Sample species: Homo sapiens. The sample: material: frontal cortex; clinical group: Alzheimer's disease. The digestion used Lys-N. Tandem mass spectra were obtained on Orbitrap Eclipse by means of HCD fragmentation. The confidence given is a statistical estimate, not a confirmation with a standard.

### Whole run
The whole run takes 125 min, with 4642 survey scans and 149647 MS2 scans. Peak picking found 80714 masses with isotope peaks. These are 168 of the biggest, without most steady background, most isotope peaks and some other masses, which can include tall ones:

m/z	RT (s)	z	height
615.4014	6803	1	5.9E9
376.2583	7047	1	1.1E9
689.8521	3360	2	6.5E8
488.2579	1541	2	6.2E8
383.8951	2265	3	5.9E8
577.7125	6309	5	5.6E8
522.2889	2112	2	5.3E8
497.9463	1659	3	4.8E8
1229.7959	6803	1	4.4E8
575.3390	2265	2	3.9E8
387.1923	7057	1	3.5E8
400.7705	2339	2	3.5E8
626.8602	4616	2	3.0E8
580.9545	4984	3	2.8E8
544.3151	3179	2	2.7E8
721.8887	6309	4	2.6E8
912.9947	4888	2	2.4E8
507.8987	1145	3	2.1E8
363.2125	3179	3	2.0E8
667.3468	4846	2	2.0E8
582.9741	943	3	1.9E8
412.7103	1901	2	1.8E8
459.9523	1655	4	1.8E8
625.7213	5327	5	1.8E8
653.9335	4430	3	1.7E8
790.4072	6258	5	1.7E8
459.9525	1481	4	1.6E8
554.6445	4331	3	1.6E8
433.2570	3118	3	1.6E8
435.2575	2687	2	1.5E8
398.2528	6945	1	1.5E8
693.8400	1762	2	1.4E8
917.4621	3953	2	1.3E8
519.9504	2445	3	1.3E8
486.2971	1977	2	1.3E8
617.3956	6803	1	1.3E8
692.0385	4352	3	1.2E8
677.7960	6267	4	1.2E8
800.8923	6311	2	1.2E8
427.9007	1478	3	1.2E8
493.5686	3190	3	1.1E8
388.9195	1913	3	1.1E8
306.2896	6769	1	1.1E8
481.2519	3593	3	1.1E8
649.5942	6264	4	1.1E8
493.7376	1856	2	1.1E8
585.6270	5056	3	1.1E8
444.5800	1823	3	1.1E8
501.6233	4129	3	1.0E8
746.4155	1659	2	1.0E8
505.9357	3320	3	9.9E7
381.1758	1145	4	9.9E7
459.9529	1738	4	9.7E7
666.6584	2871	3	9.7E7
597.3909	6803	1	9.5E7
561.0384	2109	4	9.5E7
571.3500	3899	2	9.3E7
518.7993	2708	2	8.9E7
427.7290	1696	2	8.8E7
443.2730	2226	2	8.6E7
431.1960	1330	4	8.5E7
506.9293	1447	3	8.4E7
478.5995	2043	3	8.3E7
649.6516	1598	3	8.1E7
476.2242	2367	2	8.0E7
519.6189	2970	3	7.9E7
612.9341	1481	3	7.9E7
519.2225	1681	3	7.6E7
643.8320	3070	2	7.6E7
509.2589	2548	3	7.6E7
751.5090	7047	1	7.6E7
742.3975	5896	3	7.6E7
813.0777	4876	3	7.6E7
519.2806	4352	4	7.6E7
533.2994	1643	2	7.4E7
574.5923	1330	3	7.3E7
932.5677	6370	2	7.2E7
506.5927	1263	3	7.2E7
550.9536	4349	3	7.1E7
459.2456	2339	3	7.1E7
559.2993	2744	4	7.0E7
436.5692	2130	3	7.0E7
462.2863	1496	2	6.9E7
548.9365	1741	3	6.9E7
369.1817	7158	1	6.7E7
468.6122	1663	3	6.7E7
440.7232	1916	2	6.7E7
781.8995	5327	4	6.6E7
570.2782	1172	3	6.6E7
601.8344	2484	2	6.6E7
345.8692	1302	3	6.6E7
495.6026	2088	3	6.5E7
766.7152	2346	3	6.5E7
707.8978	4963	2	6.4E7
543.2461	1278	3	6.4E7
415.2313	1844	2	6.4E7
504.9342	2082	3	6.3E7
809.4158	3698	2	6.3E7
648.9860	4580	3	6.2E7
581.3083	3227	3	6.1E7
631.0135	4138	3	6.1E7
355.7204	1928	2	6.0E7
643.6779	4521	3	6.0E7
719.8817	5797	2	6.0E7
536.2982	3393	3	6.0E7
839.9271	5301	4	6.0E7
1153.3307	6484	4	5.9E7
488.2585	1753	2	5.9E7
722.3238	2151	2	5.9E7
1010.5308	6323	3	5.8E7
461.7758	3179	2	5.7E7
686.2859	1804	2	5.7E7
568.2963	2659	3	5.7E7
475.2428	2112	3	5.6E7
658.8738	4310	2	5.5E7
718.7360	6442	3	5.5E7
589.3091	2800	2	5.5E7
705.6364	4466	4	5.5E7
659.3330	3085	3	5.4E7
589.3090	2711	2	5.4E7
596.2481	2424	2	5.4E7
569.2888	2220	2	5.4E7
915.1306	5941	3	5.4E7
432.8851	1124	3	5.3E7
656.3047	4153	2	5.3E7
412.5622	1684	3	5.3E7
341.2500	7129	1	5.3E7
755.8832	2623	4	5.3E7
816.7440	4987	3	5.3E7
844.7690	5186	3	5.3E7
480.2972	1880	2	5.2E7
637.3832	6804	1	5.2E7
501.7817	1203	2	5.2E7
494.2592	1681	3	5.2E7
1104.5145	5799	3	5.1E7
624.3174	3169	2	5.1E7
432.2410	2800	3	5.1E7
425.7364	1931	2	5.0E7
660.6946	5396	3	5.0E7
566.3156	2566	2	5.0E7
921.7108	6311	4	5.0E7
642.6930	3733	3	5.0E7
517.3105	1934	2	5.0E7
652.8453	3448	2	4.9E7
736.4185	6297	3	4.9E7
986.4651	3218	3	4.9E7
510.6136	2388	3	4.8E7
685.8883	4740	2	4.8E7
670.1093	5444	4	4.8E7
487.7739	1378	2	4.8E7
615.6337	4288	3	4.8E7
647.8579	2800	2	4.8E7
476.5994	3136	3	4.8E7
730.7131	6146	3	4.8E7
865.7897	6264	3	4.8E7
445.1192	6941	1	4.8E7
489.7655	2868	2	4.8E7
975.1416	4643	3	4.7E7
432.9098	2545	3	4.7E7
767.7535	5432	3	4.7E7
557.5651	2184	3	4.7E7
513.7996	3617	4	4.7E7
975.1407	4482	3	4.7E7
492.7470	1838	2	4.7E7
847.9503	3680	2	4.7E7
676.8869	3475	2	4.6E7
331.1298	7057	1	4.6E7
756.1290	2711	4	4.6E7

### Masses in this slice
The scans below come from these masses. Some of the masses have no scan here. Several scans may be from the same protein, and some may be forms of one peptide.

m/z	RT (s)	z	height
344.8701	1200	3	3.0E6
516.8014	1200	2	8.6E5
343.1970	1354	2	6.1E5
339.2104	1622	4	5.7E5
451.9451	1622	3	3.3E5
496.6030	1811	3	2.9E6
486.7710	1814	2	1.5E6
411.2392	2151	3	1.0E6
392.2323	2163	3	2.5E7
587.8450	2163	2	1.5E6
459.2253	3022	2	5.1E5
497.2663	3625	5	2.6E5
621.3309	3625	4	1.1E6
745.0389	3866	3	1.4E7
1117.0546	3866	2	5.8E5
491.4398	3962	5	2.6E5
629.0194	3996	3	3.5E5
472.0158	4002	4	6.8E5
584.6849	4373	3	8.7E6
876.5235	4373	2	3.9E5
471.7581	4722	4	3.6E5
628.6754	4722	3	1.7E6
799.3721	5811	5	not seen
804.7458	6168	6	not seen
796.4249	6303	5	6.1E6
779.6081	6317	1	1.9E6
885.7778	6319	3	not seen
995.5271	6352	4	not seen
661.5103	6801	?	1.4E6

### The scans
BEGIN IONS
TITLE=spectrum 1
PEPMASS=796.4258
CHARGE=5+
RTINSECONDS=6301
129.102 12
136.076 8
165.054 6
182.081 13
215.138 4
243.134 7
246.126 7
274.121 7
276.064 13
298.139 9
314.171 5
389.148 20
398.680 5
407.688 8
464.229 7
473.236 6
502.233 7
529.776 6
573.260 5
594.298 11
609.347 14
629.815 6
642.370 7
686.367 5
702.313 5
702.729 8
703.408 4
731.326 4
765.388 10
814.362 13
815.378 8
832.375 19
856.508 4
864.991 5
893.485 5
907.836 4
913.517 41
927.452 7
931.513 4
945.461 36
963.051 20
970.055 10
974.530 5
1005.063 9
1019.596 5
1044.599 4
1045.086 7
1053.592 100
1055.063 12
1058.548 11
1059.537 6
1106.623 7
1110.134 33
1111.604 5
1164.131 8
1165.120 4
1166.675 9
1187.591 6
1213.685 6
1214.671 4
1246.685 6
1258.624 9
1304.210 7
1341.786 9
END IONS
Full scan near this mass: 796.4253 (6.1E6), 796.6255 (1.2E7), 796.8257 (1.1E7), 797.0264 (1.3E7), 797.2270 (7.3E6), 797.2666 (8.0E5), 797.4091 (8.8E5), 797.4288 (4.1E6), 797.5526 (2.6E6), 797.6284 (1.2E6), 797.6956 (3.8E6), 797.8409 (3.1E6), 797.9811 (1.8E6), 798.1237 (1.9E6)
Candidate sequences: {"KDGNASGTTLLEALDC[Carbamidomethyl]ILPPTRPTDKPLRLPLQDVY": "highly likely, 90%"}
Ion assignments: y1 (182.081), y10 (1213.685), y11 (1341.786), y17^2+ (1005.063), y18^2+ (1053.592), y18^3+ (702.729), y19^2+ (1110.134), y20^2+ (1166.675), y21^2+ (1246.685), y22^2+ (1304.210), b6 (573.260), b8 (731.326), b9 (832.375), b10 (945.461), b10^2+ (473.236), b11 (1058.548), b11^2+ (529.776), b12 (1187.591), b12^2+ (594.298), b13 (1258.624), b13^2+ (629.815), b14^2+ (686.367), y18-17^2+ (1045.086), b9-18 (814.362), b9-18^2+ (407.688), b10-18 (927.452), b10-18^2+ (464.229), b16-17^2+ (815.378), internal TL (215.138), internal LE (243.134), internal C[Carbamidomethyl]I-28 (246.126), internal C[Carbamidomethyl]I (274.121), internal DC[Carbamidomethyl] (276.064), internal LEA (314.171), internal LDC[Carbamidomethyl] (389.148), internal LDC[Carbamidomethyl]I (502.233), imm(Y) (136.076)

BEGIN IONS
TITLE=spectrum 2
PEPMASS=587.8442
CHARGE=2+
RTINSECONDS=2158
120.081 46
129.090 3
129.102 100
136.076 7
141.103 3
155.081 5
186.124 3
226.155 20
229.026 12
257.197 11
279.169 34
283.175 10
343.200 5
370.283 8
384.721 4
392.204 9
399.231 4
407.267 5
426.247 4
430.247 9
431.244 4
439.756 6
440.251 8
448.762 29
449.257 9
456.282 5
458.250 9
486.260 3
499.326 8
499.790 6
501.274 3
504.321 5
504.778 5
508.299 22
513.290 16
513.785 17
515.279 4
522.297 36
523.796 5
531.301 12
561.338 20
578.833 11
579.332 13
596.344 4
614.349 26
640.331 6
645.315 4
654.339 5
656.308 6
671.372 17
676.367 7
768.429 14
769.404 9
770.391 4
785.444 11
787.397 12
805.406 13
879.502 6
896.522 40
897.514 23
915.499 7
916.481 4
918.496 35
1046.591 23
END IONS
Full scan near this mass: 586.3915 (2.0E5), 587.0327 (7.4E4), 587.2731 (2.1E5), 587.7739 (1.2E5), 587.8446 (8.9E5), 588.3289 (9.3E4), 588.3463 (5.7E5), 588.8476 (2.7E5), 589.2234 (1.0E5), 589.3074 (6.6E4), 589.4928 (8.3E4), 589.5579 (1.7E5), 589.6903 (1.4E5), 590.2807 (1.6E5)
Candidate sequences: {"KKLEDGPKFL": "almost certain, 99%"}
Ion assignments: y2 (279.169), y3 (407.267), y4 (504.321), y5 (561.338), y6 (676.367), y7 (805.406), y8 (918.496), y9 (1046.591), y9^2+ (523.796), b2 (257.197), b3 (370.283), b4 (499.326), b5 (614.349), b6 (671.372), b7 (768.429), b7^2+ (384.721), b8 (896.522), b8^2+ (448.762), b9^2+ (522.297), y7-18 (787.397), y9-17^2+ (515.279), b5-18 (596.344), b6-17 (654.339), b8-17 (879.502), b8-18^2+ (439.756), b8-17^2+ (440.251), b9-18^2+ (513.290), b9-17^2+ (513.785), prec-18^2+ (578.833), prec-17^2+ (579.332), internal GP (155.081), internal PK (226.155), internal GPK (283.175), internal GPKF (430.247), internal KLED (486.260), imm(F) (120.081)

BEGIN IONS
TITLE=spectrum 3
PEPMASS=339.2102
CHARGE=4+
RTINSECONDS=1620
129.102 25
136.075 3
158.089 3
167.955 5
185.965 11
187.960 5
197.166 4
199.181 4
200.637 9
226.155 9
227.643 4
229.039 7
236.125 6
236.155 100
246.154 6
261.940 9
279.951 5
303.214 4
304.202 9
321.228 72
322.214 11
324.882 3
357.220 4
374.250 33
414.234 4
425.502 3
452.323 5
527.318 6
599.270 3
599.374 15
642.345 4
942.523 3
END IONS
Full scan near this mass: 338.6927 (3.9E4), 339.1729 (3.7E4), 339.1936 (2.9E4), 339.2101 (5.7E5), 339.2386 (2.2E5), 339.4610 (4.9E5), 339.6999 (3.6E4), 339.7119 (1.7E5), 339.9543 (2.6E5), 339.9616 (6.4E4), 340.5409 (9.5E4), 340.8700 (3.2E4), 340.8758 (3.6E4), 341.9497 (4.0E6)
Candidate sequences: {"KLDGKLIDPKRA": "highly likely, 90%"}
Ion assignments: y2 (246.154), y3 (374.250), y4^2+ (236.155), b4 (414.234), y4-17^2+ (227.643)

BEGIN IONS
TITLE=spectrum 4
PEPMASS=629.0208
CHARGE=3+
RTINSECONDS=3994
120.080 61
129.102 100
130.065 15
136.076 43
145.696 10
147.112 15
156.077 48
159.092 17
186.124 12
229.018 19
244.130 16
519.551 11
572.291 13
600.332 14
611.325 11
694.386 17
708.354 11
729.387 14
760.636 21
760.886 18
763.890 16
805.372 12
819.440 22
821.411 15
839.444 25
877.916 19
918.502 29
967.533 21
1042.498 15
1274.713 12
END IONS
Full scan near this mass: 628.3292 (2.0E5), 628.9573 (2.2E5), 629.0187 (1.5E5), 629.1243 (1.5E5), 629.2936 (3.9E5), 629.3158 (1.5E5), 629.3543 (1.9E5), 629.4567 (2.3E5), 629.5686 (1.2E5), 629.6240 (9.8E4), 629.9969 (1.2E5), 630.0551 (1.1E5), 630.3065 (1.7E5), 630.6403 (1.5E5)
Candidate sequences: {"KRYEEIVKEVSTYIK": "highly likely, 90%"}
Ion assignments: y1 (147.112), y7 (839.444), y8 (967.533), b6 (819.440), b7 (918.502), b10 (1274.713), y1-18 (129.102), imm(Y) (136.076)

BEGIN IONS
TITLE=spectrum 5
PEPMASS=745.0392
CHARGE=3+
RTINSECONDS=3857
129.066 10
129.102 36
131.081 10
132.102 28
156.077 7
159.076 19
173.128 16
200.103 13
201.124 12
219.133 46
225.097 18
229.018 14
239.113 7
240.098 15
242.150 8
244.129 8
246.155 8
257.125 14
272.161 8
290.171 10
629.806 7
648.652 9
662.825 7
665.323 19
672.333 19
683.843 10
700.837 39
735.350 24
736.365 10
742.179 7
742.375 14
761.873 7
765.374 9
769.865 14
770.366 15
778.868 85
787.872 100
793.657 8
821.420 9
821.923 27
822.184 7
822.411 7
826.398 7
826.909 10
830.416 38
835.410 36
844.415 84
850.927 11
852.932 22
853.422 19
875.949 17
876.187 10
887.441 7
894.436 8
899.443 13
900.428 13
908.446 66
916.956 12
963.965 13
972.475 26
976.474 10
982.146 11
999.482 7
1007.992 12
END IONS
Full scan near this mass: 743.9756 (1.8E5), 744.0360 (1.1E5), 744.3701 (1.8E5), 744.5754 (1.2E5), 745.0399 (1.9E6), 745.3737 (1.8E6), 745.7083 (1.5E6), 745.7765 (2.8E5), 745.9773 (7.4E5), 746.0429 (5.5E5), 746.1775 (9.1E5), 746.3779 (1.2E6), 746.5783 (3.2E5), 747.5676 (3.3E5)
Candidate sequences: {"KDSETGENIRQAASSLQQASL": "almost certain, 99%"}
Ion assignments: y1 (132.102), y2 (219.133), y3 (290.171), b2 (244.129), b11^2+ (629.806), b12^2+ (665.323), b13^2+ (700.837), b15^2+ (787.872), b16^2+ (844.415), b17^2+ (908.446), b18^2+ (972.475), b19^2+ (1007.992), y2-18 (201.124), y3-18 (272.161), b14-18^2+ (735.350), b15-18^2+ (778.868), b16-18^2+ (835.410), b17-18^2+ (899.443), b18-17^2+ (963.965), b19-17^2+ (999.482), internal TG-28 (131.081), internal TG (159.076), internal QA (200.103), internal LQ (242.150), internal QQ (257.125)

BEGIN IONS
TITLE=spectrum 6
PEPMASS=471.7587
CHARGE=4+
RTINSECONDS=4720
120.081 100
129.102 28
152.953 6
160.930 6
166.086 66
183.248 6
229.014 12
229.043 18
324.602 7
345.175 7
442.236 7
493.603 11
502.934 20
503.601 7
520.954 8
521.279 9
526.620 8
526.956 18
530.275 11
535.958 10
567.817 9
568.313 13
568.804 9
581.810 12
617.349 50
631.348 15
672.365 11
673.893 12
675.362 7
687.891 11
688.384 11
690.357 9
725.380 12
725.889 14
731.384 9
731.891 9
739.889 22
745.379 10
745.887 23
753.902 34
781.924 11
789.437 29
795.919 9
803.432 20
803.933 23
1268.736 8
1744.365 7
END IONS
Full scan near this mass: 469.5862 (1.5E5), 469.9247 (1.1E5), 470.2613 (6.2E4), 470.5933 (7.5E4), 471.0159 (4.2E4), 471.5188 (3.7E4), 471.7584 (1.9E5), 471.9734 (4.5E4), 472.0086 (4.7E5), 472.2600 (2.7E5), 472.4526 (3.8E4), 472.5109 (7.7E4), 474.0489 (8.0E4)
Candidate sequences: {"KTDPVTGRSRGFGFVLF": "highly likely, 90%"}
Ion assignments: y1 (166.086), y12^2+ (672.365), b3 (345.175), b4 (442.236), b14^2+ (753.902), b14^3+ (502.934), b15^2+ (803.432), b15^3+ (535.958), b14-17^2+ (745.379), imm(F) (120.081), b15^2+ M+1 (803.933)

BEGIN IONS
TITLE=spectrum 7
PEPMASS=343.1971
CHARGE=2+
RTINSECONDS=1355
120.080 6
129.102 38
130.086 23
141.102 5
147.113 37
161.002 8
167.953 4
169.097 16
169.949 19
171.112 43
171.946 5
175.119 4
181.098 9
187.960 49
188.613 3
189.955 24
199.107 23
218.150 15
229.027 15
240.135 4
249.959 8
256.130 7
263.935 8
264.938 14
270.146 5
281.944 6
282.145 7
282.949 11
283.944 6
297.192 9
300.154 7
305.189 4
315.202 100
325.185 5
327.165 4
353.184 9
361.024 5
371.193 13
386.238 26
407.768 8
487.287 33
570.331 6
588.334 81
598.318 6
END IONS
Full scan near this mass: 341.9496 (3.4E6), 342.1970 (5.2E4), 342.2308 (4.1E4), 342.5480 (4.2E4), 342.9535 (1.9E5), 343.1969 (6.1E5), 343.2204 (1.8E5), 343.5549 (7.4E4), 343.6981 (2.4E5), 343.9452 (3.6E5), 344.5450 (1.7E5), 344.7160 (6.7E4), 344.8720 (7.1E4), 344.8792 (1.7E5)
Candidate sequences: {"PTTAPAK": "almost certain, 99%"}
Ion assignments: y1 (147.113), y2 (218.150), y3 (315.202), y4 (386.238), y5 (487.287), y6 (588.334), b2 (199.107), b3 (300.154), b4 (371.193), y1-18 (129.102), y1-17 (130.086), y3-18 (297.192), b2-18 (181.098), b3-18 (282.145), b4-18 (353.184), a2 (171.112), internal AP-28 (141.102), internal AP (169.097), internal APA (240.135), internal TAP (270.146)

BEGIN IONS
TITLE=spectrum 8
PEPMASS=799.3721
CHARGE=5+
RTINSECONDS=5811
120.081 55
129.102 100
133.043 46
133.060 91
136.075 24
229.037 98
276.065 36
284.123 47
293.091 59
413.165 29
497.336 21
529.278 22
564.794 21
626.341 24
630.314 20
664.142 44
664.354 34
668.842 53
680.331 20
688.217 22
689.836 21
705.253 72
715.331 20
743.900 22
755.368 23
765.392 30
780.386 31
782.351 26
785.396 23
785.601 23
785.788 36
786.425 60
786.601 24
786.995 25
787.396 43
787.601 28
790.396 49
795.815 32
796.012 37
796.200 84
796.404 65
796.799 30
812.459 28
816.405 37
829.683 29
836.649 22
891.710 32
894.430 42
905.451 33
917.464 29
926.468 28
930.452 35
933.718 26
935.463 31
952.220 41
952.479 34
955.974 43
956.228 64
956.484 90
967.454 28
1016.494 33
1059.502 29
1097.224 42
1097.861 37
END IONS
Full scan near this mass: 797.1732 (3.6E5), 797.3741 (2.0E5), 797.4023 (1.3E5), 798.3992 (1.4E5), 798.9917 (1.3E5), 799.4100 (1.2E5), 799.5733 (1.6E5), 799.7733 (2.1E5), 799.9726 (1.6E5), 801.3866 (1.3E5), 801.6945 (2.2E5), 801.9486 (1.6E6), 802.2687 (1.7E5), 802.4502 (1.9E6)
Candidate sequences: {"KERVEAVNMAEGIIHDTETKM[Oxidation]EEFKDQLPADEC[Carbamidomethyl]N": "about even, 55%", "other": "about even, 45%"}
Ion assignments: y1 (133.060), y2 (293.091), y6 (705.253), b7 (812.459), b9^2+ (529.278), b10^2+ (564.794), b24^3+ (935.463), b26^3+ (1016.494), y2-17 (276.065), y6-17 (688.217), imm(F) (120.081), imm(C(cam)) (133.043)

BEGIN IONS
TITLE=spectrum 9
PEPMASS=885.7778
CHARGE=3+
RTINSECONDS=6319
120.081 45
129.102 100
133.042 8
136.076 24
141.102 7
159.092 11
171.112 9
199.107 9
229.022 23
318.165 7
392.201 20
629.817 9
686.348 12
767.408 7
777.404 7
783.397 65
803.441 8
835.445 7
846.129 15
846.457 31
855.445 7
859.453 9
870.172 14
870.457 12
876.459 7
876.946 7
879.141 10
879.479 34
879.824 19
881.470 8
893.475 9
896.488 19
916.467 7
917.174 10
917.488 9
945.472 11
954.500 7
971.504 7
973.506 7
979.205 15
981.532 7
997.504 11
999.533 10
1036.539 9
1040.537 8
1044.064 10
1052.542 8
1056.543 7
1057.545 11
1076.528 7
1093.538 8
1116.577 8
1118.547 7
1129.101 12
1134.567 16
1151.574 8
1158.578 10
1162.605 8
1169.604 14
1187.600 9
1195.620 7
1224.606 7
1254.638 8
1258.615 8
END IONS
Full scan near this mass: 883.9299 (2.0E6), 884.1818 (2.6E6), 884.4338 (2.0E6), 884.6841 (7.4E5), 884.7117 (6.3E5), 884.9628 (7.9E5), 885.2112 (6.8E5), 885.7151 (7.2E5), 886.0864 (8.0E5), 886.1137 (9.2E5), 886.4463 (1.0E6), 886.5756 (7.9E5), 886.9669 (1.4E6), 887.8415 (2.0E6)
Compared with scan 1, this peptide measures about 1322.78 Da lighter. Shared peaks include that scan's b10, b12, b13 and b13^2+. Moved by the same mass, divided by the ion's charge: scan 1's y18^2+ to 392.201 (y7^2+ here).
Candidate sequences: {"KDGNASGTTLLEALDC[Carbamidomethyl]ILPPTRPTD": "highly likely, 90%"}
Ion assignments: y6 (686.348), y7 (783.397), y7^2+ (392.201), y8 (896.488), y10 (1169.604), b10 (945.472), b12 (1187.600), b13 (1258.615), b13^2+ (629.817), b22^2+ (1162.605), y10-18 (1151.574), y17-17^2+ (954.500), b11-18 (1040.537), imm(C(cam)) (133.042)

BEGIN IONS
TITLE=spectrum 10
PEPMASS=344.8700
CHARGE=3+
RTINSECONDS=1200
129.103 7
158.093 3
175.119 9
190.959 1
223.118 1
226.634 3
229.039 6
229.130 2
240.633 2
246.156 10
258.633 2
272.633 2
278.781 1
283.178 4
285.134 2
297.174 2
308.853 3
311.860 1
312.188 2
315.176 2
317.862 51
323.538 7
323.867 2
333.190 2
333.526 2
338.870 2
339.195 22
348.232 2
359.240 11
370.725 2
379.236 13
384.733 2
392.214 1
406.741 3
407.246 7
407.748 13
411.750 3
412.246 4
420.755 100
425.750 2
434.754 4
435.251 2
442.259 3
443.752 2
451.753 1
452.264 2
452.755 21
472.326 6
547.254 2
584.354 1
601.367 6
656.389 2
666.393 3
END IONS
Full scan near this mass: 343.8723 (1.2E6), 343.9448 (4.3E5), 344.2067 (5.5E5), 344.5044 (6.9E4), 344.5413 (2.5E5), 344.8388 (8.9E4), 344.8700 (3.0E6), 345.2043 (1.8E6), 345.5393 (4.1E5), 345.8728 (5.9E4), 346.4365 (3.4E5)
Candidate sequences: {"KM[Oxidation]RELLAR": "almost certain, 99%"}
Ion assignments: y1 (175.119), y2 (246.156), y3 (359.240), y4 (472.326), y5 (601.367), y6^2+ (379.236), y7^2+ (452.755), y1-17 (158.093), y2-17 (229.130), y6-17^2+ (370.725), y7-64^2+ (420.755), y7-18^2+ (443.752), b4-17^2+ (272.633), prec-64^3+ (323.538), prec-18^3+ (338.870), prec-17^3+ (339.195)

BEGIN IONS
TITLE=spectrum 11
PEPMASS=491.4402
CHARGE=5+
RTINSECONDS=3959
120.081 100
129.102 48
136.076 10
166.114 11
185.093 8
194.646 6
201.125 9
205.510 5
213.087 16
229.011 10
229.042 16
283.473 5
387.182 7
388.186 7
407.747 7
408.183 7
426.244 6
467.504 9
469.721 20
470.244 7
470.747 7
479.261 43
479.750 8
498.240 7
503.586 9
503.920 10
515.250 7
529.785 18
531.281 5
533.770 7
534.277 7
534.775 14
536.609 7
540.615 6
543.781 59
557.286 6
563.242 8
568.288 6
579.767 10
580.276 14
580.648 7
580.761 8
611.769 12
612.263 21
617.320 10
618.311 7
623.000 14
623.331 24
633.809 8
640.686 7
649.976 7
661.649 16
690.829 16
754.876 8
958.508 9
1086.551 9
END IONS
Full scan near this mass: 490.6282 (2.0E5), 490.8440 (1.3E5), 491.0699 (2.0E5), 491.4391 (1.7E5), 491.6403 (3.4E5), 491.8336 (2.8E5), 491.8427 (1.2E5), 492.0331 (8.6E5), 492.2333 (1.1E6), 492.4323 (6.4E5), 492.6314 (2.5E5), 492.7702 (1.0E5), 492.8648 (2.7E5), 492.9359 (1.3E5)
Candidate sequences: {"KDDIENMVKNAEKYAEEDRR": "highly likely, 90%"}
Ion assignments: y2^2+ (166.114), y6^2+ (388.186), y7^2+ (469.721), y8^2+ (533.770), y10^2+ (633.809), y11^2+ (690.829), y12^2+ (754.876), y12^3+ (503.586), y13^3+ (536.609), y15^3+ (618.311), y4-18 (557.286), imm(Y) (136.076), y12^3+ M+1 (503.920), y8^2+ M+1 (534.277)

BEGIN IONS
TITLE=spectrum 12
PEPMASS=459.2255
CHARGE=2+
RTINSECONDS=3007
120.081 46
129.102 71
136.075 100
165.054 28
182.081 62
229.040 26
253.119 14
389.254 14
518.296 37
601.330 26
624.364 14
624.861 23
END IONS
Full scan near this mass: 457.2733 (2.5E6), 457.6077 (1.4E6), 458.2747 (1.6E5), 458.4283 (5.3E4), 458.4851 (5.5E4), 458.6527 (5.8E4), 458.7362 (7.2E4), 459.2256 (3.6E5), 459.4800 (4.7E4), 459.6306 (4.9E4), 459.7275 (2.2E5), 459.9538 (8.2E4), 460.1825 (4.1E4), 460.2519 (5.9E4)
Candidate sequences: {"KLFEM[Oxidation]AY": "almost certain, 99%"}
Ion assignments: y1 (182.081), y2 (253.119), b3 (389.254), b4 (518.296), b5-64 (601.330), imm(F) (120.081), imm(Y) (136.075)

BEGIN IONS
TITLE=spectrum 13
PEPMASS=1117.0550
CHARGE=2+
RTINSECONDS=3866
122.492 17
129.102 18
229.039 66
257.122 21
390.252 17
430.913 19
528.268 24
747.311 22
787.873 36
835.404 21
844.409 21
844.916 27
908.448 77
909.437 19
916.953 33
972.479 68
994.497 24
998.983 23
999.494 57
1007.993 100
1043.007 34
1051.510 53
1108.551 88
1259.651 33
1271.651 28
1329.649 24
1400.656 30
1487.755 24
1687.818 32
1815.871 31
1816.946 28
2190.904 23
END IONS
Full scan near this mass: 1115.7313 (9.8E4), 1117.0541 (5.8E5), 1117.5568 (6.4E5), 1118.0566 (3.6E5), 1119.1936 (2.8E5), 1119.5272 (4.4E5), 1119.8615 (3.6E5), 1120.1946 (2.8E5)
Same neutral mass as scan 5, at another charge and at about the same time. The peaks in common include that scan's b15^2+, b16^2+, b17^2+, b18^2+ and b19^2+.
Candidate sequences: {"KDSETGENIRQAASSLQQASL": "almost certain, 99%"}
Ion assignments: y12 (1259.651), b7 (747.311), b12 (1329.649), b13 (1400.656), b15^2+ (787.873), b16 (1687.818), b16^2+ (844.409), b17 (1815.871), b17^2+ (908.448), b18^2+ (972.479), b19^2+ (1007.993), b20^2+ (1051.510), y5-18 (528.268), b16-18^2+ (835.404), b19-18^2+ (998.983), b19-17^2+ (999.494), b20-17^2+ (1043.007), prec-17^2+ (1108.551), internal QQ (257.122), b16^2+ M+1 (844.916)

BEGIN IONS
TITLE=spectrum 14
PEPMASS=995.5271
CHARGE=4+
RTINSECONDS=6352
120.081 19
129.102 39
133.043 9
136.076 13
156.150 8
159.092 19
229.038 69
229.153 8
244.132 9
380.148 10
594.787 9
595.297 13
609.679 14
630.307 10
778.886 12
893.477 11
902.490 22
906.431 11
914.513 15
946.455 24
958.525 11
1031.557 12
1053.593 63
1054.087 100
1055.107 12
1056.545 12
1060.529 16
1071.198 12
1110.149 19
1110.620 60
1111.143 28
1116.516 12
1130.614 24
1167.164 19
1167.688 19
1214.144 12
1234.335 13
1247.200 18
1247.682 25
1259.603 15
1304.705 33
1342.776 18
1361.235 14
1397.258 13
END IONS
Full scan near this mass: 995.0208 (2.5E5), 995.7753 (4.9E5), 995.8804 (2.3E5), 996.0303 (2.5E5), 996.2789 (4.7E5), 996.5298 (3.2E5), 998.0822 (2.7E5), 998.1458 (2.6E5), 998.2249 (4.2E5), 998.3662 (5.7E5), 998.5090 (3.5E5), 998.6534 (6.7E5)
Candidate sequences: {"KDGNASGTTLLEALDC[Carbamidomethyl]ILPPTRPTDKPLRLPLQ[Deamidated]DVY": "about even, 45%", "KDGN[Deamidated]ASGTTLLEALDC[Carbamidomethyl]ILPPTRPTDKPLRLPLQDVY": "less likely, 5%", "other": "about even, 50%"}
The doubt is over which residue is modified.
Ion assignments, assuming the first: y11 (1342.776), y18^2+ (1054.087), y19^2+ (1110.620), y20^2+ (1167.164), y21^2+ (1247.200), y22^2+ (1304.705), y23^2+ (1361.235), b2 (244.132), imm(C(cam)) (133.043), imm(Y) (136.076)

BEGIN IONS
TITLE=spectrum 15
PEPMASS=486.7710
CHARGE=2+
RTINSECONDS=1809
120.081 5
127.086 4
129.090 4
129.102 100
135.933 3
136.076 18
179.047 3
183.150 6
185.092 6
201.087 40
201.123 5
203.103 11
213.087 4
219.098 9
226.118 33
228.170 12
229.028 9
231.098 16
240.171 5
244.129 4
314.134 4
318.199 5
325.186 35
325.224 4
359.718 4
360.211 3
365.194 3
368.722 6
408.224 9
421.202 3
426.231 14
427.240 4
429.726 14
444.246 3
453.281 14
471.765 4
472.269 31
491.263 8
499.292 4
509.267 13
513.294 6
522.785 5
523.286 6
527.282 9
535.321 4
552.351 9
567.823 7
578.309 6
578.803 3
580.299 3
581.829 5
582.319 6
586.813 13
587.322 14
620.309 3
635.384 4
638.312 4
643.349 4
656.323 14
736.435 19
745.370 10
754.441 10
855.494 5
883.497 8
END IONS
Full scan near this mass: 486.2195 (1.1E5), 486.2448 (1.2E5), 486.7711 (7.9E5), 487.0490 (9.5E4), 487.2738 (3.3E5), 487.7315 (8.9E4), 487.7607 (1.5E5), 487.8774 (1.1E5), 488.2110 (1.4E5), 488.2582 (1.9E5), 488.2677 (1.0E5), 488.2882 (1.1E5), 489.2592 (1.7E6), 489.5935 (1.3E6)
Candidate sequences: {"KVPQVTTEA": "almost certain, 99%"}
Ion assignments: y2 (219.098), y7 (745.370), b2 (228.170), b3 (325.224), b4 (453.281), b5 (552.351), b7 (754.441), b8 (883.497), y2-18 (201.087), b5-17 (535.321), b6-18 (635.384), b6-18^2+ (318.199), b7-18 (736.435), b7-18^2+ (368.722), a8 (855.494), internal VPQ (325.186), internal PQVT (426.231), internal PQVTT (527.282), internal PQVTTE (656.323)

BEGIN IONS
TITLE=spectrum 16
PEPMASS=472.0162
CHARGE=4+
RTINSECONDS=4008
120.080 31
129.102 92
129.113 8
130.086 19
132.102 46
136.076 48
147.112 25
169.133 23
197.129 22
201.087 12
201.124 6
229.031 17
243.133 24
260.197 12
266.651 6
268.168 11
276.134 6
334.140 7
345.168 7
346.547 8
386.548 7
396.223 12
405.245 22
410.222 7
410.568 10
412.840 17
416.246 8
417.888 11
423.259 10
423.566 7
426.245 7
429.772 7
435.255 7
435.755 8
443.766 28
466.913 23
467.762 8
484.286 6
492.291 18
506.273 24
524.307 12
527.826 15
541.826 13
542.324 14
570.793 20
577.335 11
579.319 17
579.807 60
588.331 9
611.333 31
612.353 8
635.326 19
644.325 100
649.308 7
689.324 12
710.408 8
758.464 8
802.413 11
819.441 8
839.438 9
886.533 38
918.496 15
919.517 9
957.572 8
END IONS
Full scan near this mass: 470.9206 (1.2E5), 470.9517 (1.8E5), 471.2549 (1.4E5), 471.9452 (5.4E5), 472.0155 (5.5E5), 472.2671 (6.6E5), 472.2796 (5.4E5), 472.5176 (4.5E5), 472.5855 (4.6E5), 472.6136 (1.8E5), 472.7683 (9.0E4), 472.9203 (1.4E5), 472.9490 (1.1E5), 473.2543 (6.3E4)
The same neutral mass as scan 4, at another charge and at about the same time. Recurring here: that scan's b6, b7, y1 and y7.
Candidate sequences: {"KRYEEIVKEVSTYIK": "almost certain, 99%"}
Ion assignments: y1 (147.112), y2 (260.197), y3 (423.259), y4 (524.307), y5 (611.333), y6 (710.408), y7 (839.438), y8^2+ (484.286), b6 (819.441), b6^2+ (410.222), b7 (918.496), b9^2+ (588.331), y1-18 (129.102), y1-17 (130.086), b5-17 (689.324), b5-17^2+ (345.168), b6-17 (802.413), b9-18^2+ (579.319), b9-17^2+ (579.807), prec-17^4+ (467.762), imm(R) (129.113), imm(Y) (136.076)

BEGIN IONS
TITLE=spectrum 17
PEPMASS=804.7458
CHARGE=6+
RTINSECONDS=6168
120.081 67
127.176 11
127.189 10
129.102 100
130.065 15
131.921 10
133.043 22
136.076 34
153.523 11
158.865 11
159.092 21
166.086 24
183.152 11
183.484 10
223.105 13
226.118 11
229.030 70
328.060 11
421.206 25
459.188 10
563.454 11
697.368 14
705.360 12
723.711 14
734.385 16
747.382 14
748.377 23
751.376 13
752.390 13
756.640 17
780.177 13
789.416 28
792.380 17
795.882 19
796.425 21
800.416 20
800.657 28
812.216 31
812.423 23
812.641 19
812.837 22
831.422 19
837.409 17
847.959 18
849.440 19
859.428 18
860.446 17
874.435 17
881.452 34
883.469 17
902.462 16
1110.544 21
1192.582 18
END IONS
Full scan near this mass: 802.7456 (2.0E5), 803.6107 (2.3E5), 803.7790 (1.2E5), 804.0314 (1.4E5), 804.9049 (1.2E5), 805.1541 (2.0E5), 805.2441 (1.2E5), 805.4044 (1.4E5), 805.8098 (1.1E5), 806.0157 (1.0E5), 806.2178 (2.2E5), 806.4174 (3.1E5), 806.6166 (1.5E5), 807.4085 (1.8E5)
Candidate sequences: unidentified

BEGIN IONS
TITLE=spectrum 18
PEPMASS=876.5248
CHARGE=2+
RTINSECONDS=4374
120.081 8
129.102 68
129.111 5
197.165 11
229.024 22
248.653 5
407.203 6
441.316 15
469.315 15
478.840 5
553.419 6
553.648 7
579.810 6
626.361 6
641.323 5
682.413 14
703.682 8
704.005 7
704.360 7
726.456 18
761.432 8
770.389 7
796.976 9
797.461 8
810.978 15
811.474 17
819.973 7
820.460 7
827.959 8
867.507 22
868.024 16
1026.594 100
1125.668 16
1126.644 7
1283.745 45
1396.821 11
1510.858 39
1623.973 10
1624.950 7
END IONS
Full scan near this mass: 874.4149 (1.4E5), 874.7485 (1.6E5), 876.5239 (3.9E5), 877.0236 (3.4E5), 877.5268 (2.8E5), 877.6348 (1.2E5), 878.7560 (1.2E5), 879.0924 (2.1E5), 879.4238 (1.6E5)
Candidate sequences: {"KIGGIGTVPVGRVETGVL": "almost certain, 99%"}
Ion assignments: y10 (1026.594), y11 (1125.668), y13 (1283.745), y14 (1396.821), y16 (1510.858), y17 (1623.973), b5 (469.315), b8 (726.456), b14^2+ (682.413), b16^2+ (761.432), b17^2+ (810.978), prec-18^2+ (867.507), prec-17^2+ (868.024), b17^2+ M+1 (811.474)

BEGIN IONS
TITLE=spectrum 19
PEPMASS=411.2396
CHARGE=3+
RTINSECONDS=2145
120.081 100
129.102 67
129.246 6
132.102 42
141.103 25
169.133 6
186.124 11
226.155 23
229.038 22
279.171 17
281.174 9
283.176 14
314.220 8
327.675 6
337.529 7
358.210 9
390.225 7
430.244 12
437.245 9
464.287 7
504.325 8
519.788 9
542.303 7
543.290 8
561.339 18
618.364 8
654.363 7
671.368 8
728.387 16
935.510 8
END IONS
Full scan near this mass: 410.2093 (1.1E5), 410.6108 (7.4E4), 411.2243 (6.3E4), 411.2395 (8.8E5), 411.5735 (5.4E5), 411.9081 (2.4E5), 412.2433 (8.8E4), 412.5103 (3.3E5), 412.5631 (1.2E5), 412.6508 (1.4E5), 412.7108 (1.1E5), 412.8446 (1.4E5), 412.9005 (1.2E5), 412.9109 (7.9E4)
Relative to scan 2, the neutral mass is about 57.02 Da heavier. Recurring here: scan 2's y2, y4 and y5. Shifted by that mass: that scan's b2 to 314.220 (b3 here), b5 to 671.368 (b6 here), b6 to 728.387 (b7 here).
Candidate sequences: {"GKKLEDGPKFL": "more likely than not, 65%", "[Carbamidomethyl]-KKLEDGPKFL": "less likely, 10%", "KK[Carbamidomethyl]LEDGPKFL": "less likely, 5%", "other": "less likely, 20%"}
Ion assignments, assuming the first: y1 (132.102), y2 (279.171), y4 (504.325), y5 (561.339), y5^2+ (281.174), b2 (186.124), b3 (314.220), b6 (671.368), b7 (728.387), b6-17^2+ (327.675), b10-17^2+ (542.303), internal PK (226.155), internal GPK (283.176), internal GPKF (430.244), imm(F) (120.081)

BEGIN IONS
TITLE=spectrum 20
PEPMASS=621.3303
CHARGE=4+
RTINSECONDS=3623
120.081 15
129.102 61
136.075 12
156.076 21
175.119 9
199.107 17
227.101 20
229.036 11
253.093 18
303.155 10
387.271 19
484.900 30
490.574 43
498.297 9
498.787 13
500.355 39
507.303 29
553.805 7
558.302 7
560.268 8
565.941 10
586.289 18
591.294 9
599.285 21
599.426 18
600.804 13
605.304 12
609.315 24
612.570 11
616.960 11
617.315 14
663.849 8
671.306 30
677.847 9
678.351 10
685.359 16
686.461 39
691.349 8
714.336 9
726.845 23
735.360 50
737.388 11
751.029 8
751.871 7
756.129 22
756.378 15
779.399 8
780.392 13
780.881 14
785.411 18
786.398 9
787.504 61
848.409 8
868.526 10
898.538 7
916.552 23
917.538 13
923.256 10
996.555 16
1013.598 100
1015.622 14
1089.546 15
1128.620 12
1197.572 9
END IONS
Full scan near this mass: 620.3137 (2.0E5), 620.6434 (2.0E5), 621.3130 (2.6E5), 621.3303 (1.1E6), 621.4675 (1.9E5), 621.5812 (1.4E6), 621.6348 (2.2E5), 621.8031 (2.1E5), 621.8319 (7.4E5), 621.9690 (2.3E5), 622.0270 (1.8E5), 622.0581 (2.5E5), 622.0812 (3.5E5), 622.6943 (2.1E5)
Candidate sequences: {"KGSPESRLSFQHDPETSVLVLR": "almost certain, 99%"}
Ion assignments: y1 (175.119), y3 (387.271), y4 (500.355), y5 (599.426), y6 (686.461), y7 (787.504), y8 (916.552), y9 (1013.598), y9^2+ (507.303), y10 (1128.620), y19^3+ (737.388), y21^3+ (785.411), b6 (586.289), b11^2+ (609.315), b12^2+ (677.847), b13^2+ (735.360), b13^3+ (490.574), b15^2+ (848.409), b15^3+ (565.941), y8-18 (898.538), y9-18^2+ (498.297), y9-17^2+ (498.787), b11-17^2+ (600.804), b13-17^2+ (726.845), b20-17^2+ (1089.546), internal PE-28 (199.107), internal PE (227.101), internal HD (253.093), imm(F) (120.081), b12^2+ M+1 (678.351)

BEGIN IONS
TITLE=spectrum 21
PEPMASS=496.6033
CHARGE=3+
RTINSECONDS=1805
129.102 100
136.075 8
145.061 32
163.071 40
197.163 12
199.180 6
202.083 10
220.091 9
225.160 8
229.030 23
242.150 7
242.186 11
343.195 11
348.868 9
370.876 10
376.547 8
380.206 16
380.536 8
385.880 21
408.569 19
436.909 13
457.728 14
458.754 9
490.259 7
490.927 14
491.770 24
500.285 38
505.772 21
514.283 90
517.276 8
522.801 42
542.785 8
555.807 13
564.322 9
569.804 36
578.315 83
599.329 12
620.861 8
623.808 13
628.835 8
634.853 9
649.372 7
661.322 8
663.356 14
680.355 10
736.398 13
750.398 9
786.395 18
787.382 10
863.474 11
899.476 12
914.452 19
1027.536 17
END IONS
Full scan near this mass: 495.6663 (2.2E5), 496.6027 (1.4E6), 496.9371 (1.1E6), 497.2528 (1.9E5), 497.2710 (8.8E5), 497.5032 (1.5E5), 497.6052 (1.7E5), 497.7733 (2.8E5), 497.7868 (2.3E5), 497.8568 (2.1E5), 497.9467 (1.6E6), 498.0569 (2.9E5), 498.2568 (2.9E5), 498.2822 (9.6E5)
Candidate sequences: {"KLLESRYHQIGSG": "almost certain, 99%"}
Ion assignments: y2 (163.071), y3 (220.091), y11^2+ (623.808), y12^2+ (680.355), b2 (242.186), b8^2+ (514.283), b9^2+ (578.315), b10^2+ (634.853), y2-18 (145.061), y3-18 (202.083), b2-17 (225.160), b8-17^2+ (505.772), b9-17^2+ (569.804), prec-17^3+ (490.927), imm(Y) (136.075)

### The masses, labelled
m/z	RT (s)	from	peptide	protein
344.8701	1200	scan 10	KM[Oxidation]RELLAR	HSPA9
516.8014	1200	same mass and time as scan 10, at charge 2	KM[Oxidation]RELLAR	HSPA9
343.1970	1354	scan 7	PTTAPAK	CEND1
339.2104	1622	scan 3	KLDGKLIDPKRA	HNRNPDL
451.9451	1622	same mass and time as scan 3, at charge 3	KLDGKLIDPKRA	HNRNPDL
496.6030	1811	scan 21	KLLESRYHQIGSG	HNRNPDL
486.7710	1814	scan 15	KVPQVTTEA	CEND1
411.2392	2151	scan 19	GKKLEDGPKFL (uncertain)	-
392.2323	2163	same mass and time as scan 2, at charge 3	KKLEDGPKFL	EEF1A1 (or a close relative)
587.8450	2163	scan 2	KKLEDGPKFL	EEF1A1 (or a close relative)
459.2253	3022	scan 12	KLFEM[Oxidation]AY	HSPA9
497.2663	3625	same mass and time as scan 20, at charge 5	KGSPESRLSFQHDPETSVLVLR	GANAB
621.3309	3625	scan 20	KGSPESRLSFQHDPETSVLVLR	GANAB
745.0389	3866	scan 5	KDSETGENIRQAASSLQQASL	HSPA9
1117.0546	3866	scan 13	KDSETGENIRQAASSLQQASL	HSPA9
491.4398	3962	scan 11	KDDIENMVKNAEKYAEEDRR	HSPA9
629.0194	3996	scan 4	KRYEEIVKEVSTYIK	EEF1A1 (or a close relative)
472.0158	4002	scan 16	KRYEEIVKEVSTYIK	EEF1A1 (or a close relative)
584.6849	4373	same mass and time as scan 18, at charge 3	KIGGIGTVPVGRVETGVL	EEF1A1 (or a close relative)
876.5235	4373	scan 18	KIGGIGTVPVGRVETGVL	EEF1A1 (or a close relative)
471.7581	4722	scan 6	KTDPVTGRSRGFGFVLF	HNRNPDL
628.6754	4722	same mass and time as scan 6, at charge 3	KTDPVTGRSRGFGFVLF	HNRNPDL
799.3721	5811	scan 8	KERVEAVNMAEGIIHDTETKM[Oxidation]EEFKDQLPADEC[Carbamidomethyl]N (uncertain)	HSPA9, if the peptide is right
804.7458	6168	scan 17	not assigned	-
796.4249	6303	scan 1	KDGNASGTTLLEALDC[Carbamidomethyl]ILPPTRPTDKPLRLPLQDVY	EEF1A1 (or a close relative)
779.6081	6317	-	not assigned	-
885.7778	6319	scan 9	KDGNASGTTLLEALDC[Carbamidomethyl]ILPPTRPTD	EEF1A1 (or a close relative)
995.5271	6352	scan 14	KDGNASGTTLLEALDC[Carbamidomethyl]ILPPTRPTDKPLRLPLQ[Deamidated]DVY (only a guess)	EEF1A1 (or a close relative), if the peptide is right
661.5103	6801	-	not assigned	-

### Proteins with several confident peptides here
- Scans 1, 2, 4, 9, 16 and 18: 5 peptides of Elongation factor 1-alpha 1 (EEF1A1, P68104). These scans cover residues 165-179, 219-272 and 385-394 of its 462 residues. Each could also come from a close relative. Scan 14 may belong here too.
- Scans 3, 6 and 21: 3 peptides of Heterogeneous nuclear ribonucleoprotein D-like (HNRNPDL, O14979). These scans cover residues 180-196, 212-223 and 289-301 of its 420 residues.
- Scans 5, 10, 11, 12 and 13: 4 peptides of Stress-70 protein, mitochondrial (HSPA9, P38646). These scans cover residues 555-574 and 617-652 of its 679 residues. Scan 8 may belong here too.
- Scans 7 and 15: 2 peptides of Cell cycle exit and neuronal differentiation protein 1 (CEND1, Q8N111). These scans cover residues 16-24 and 55-61 of its 149 residues.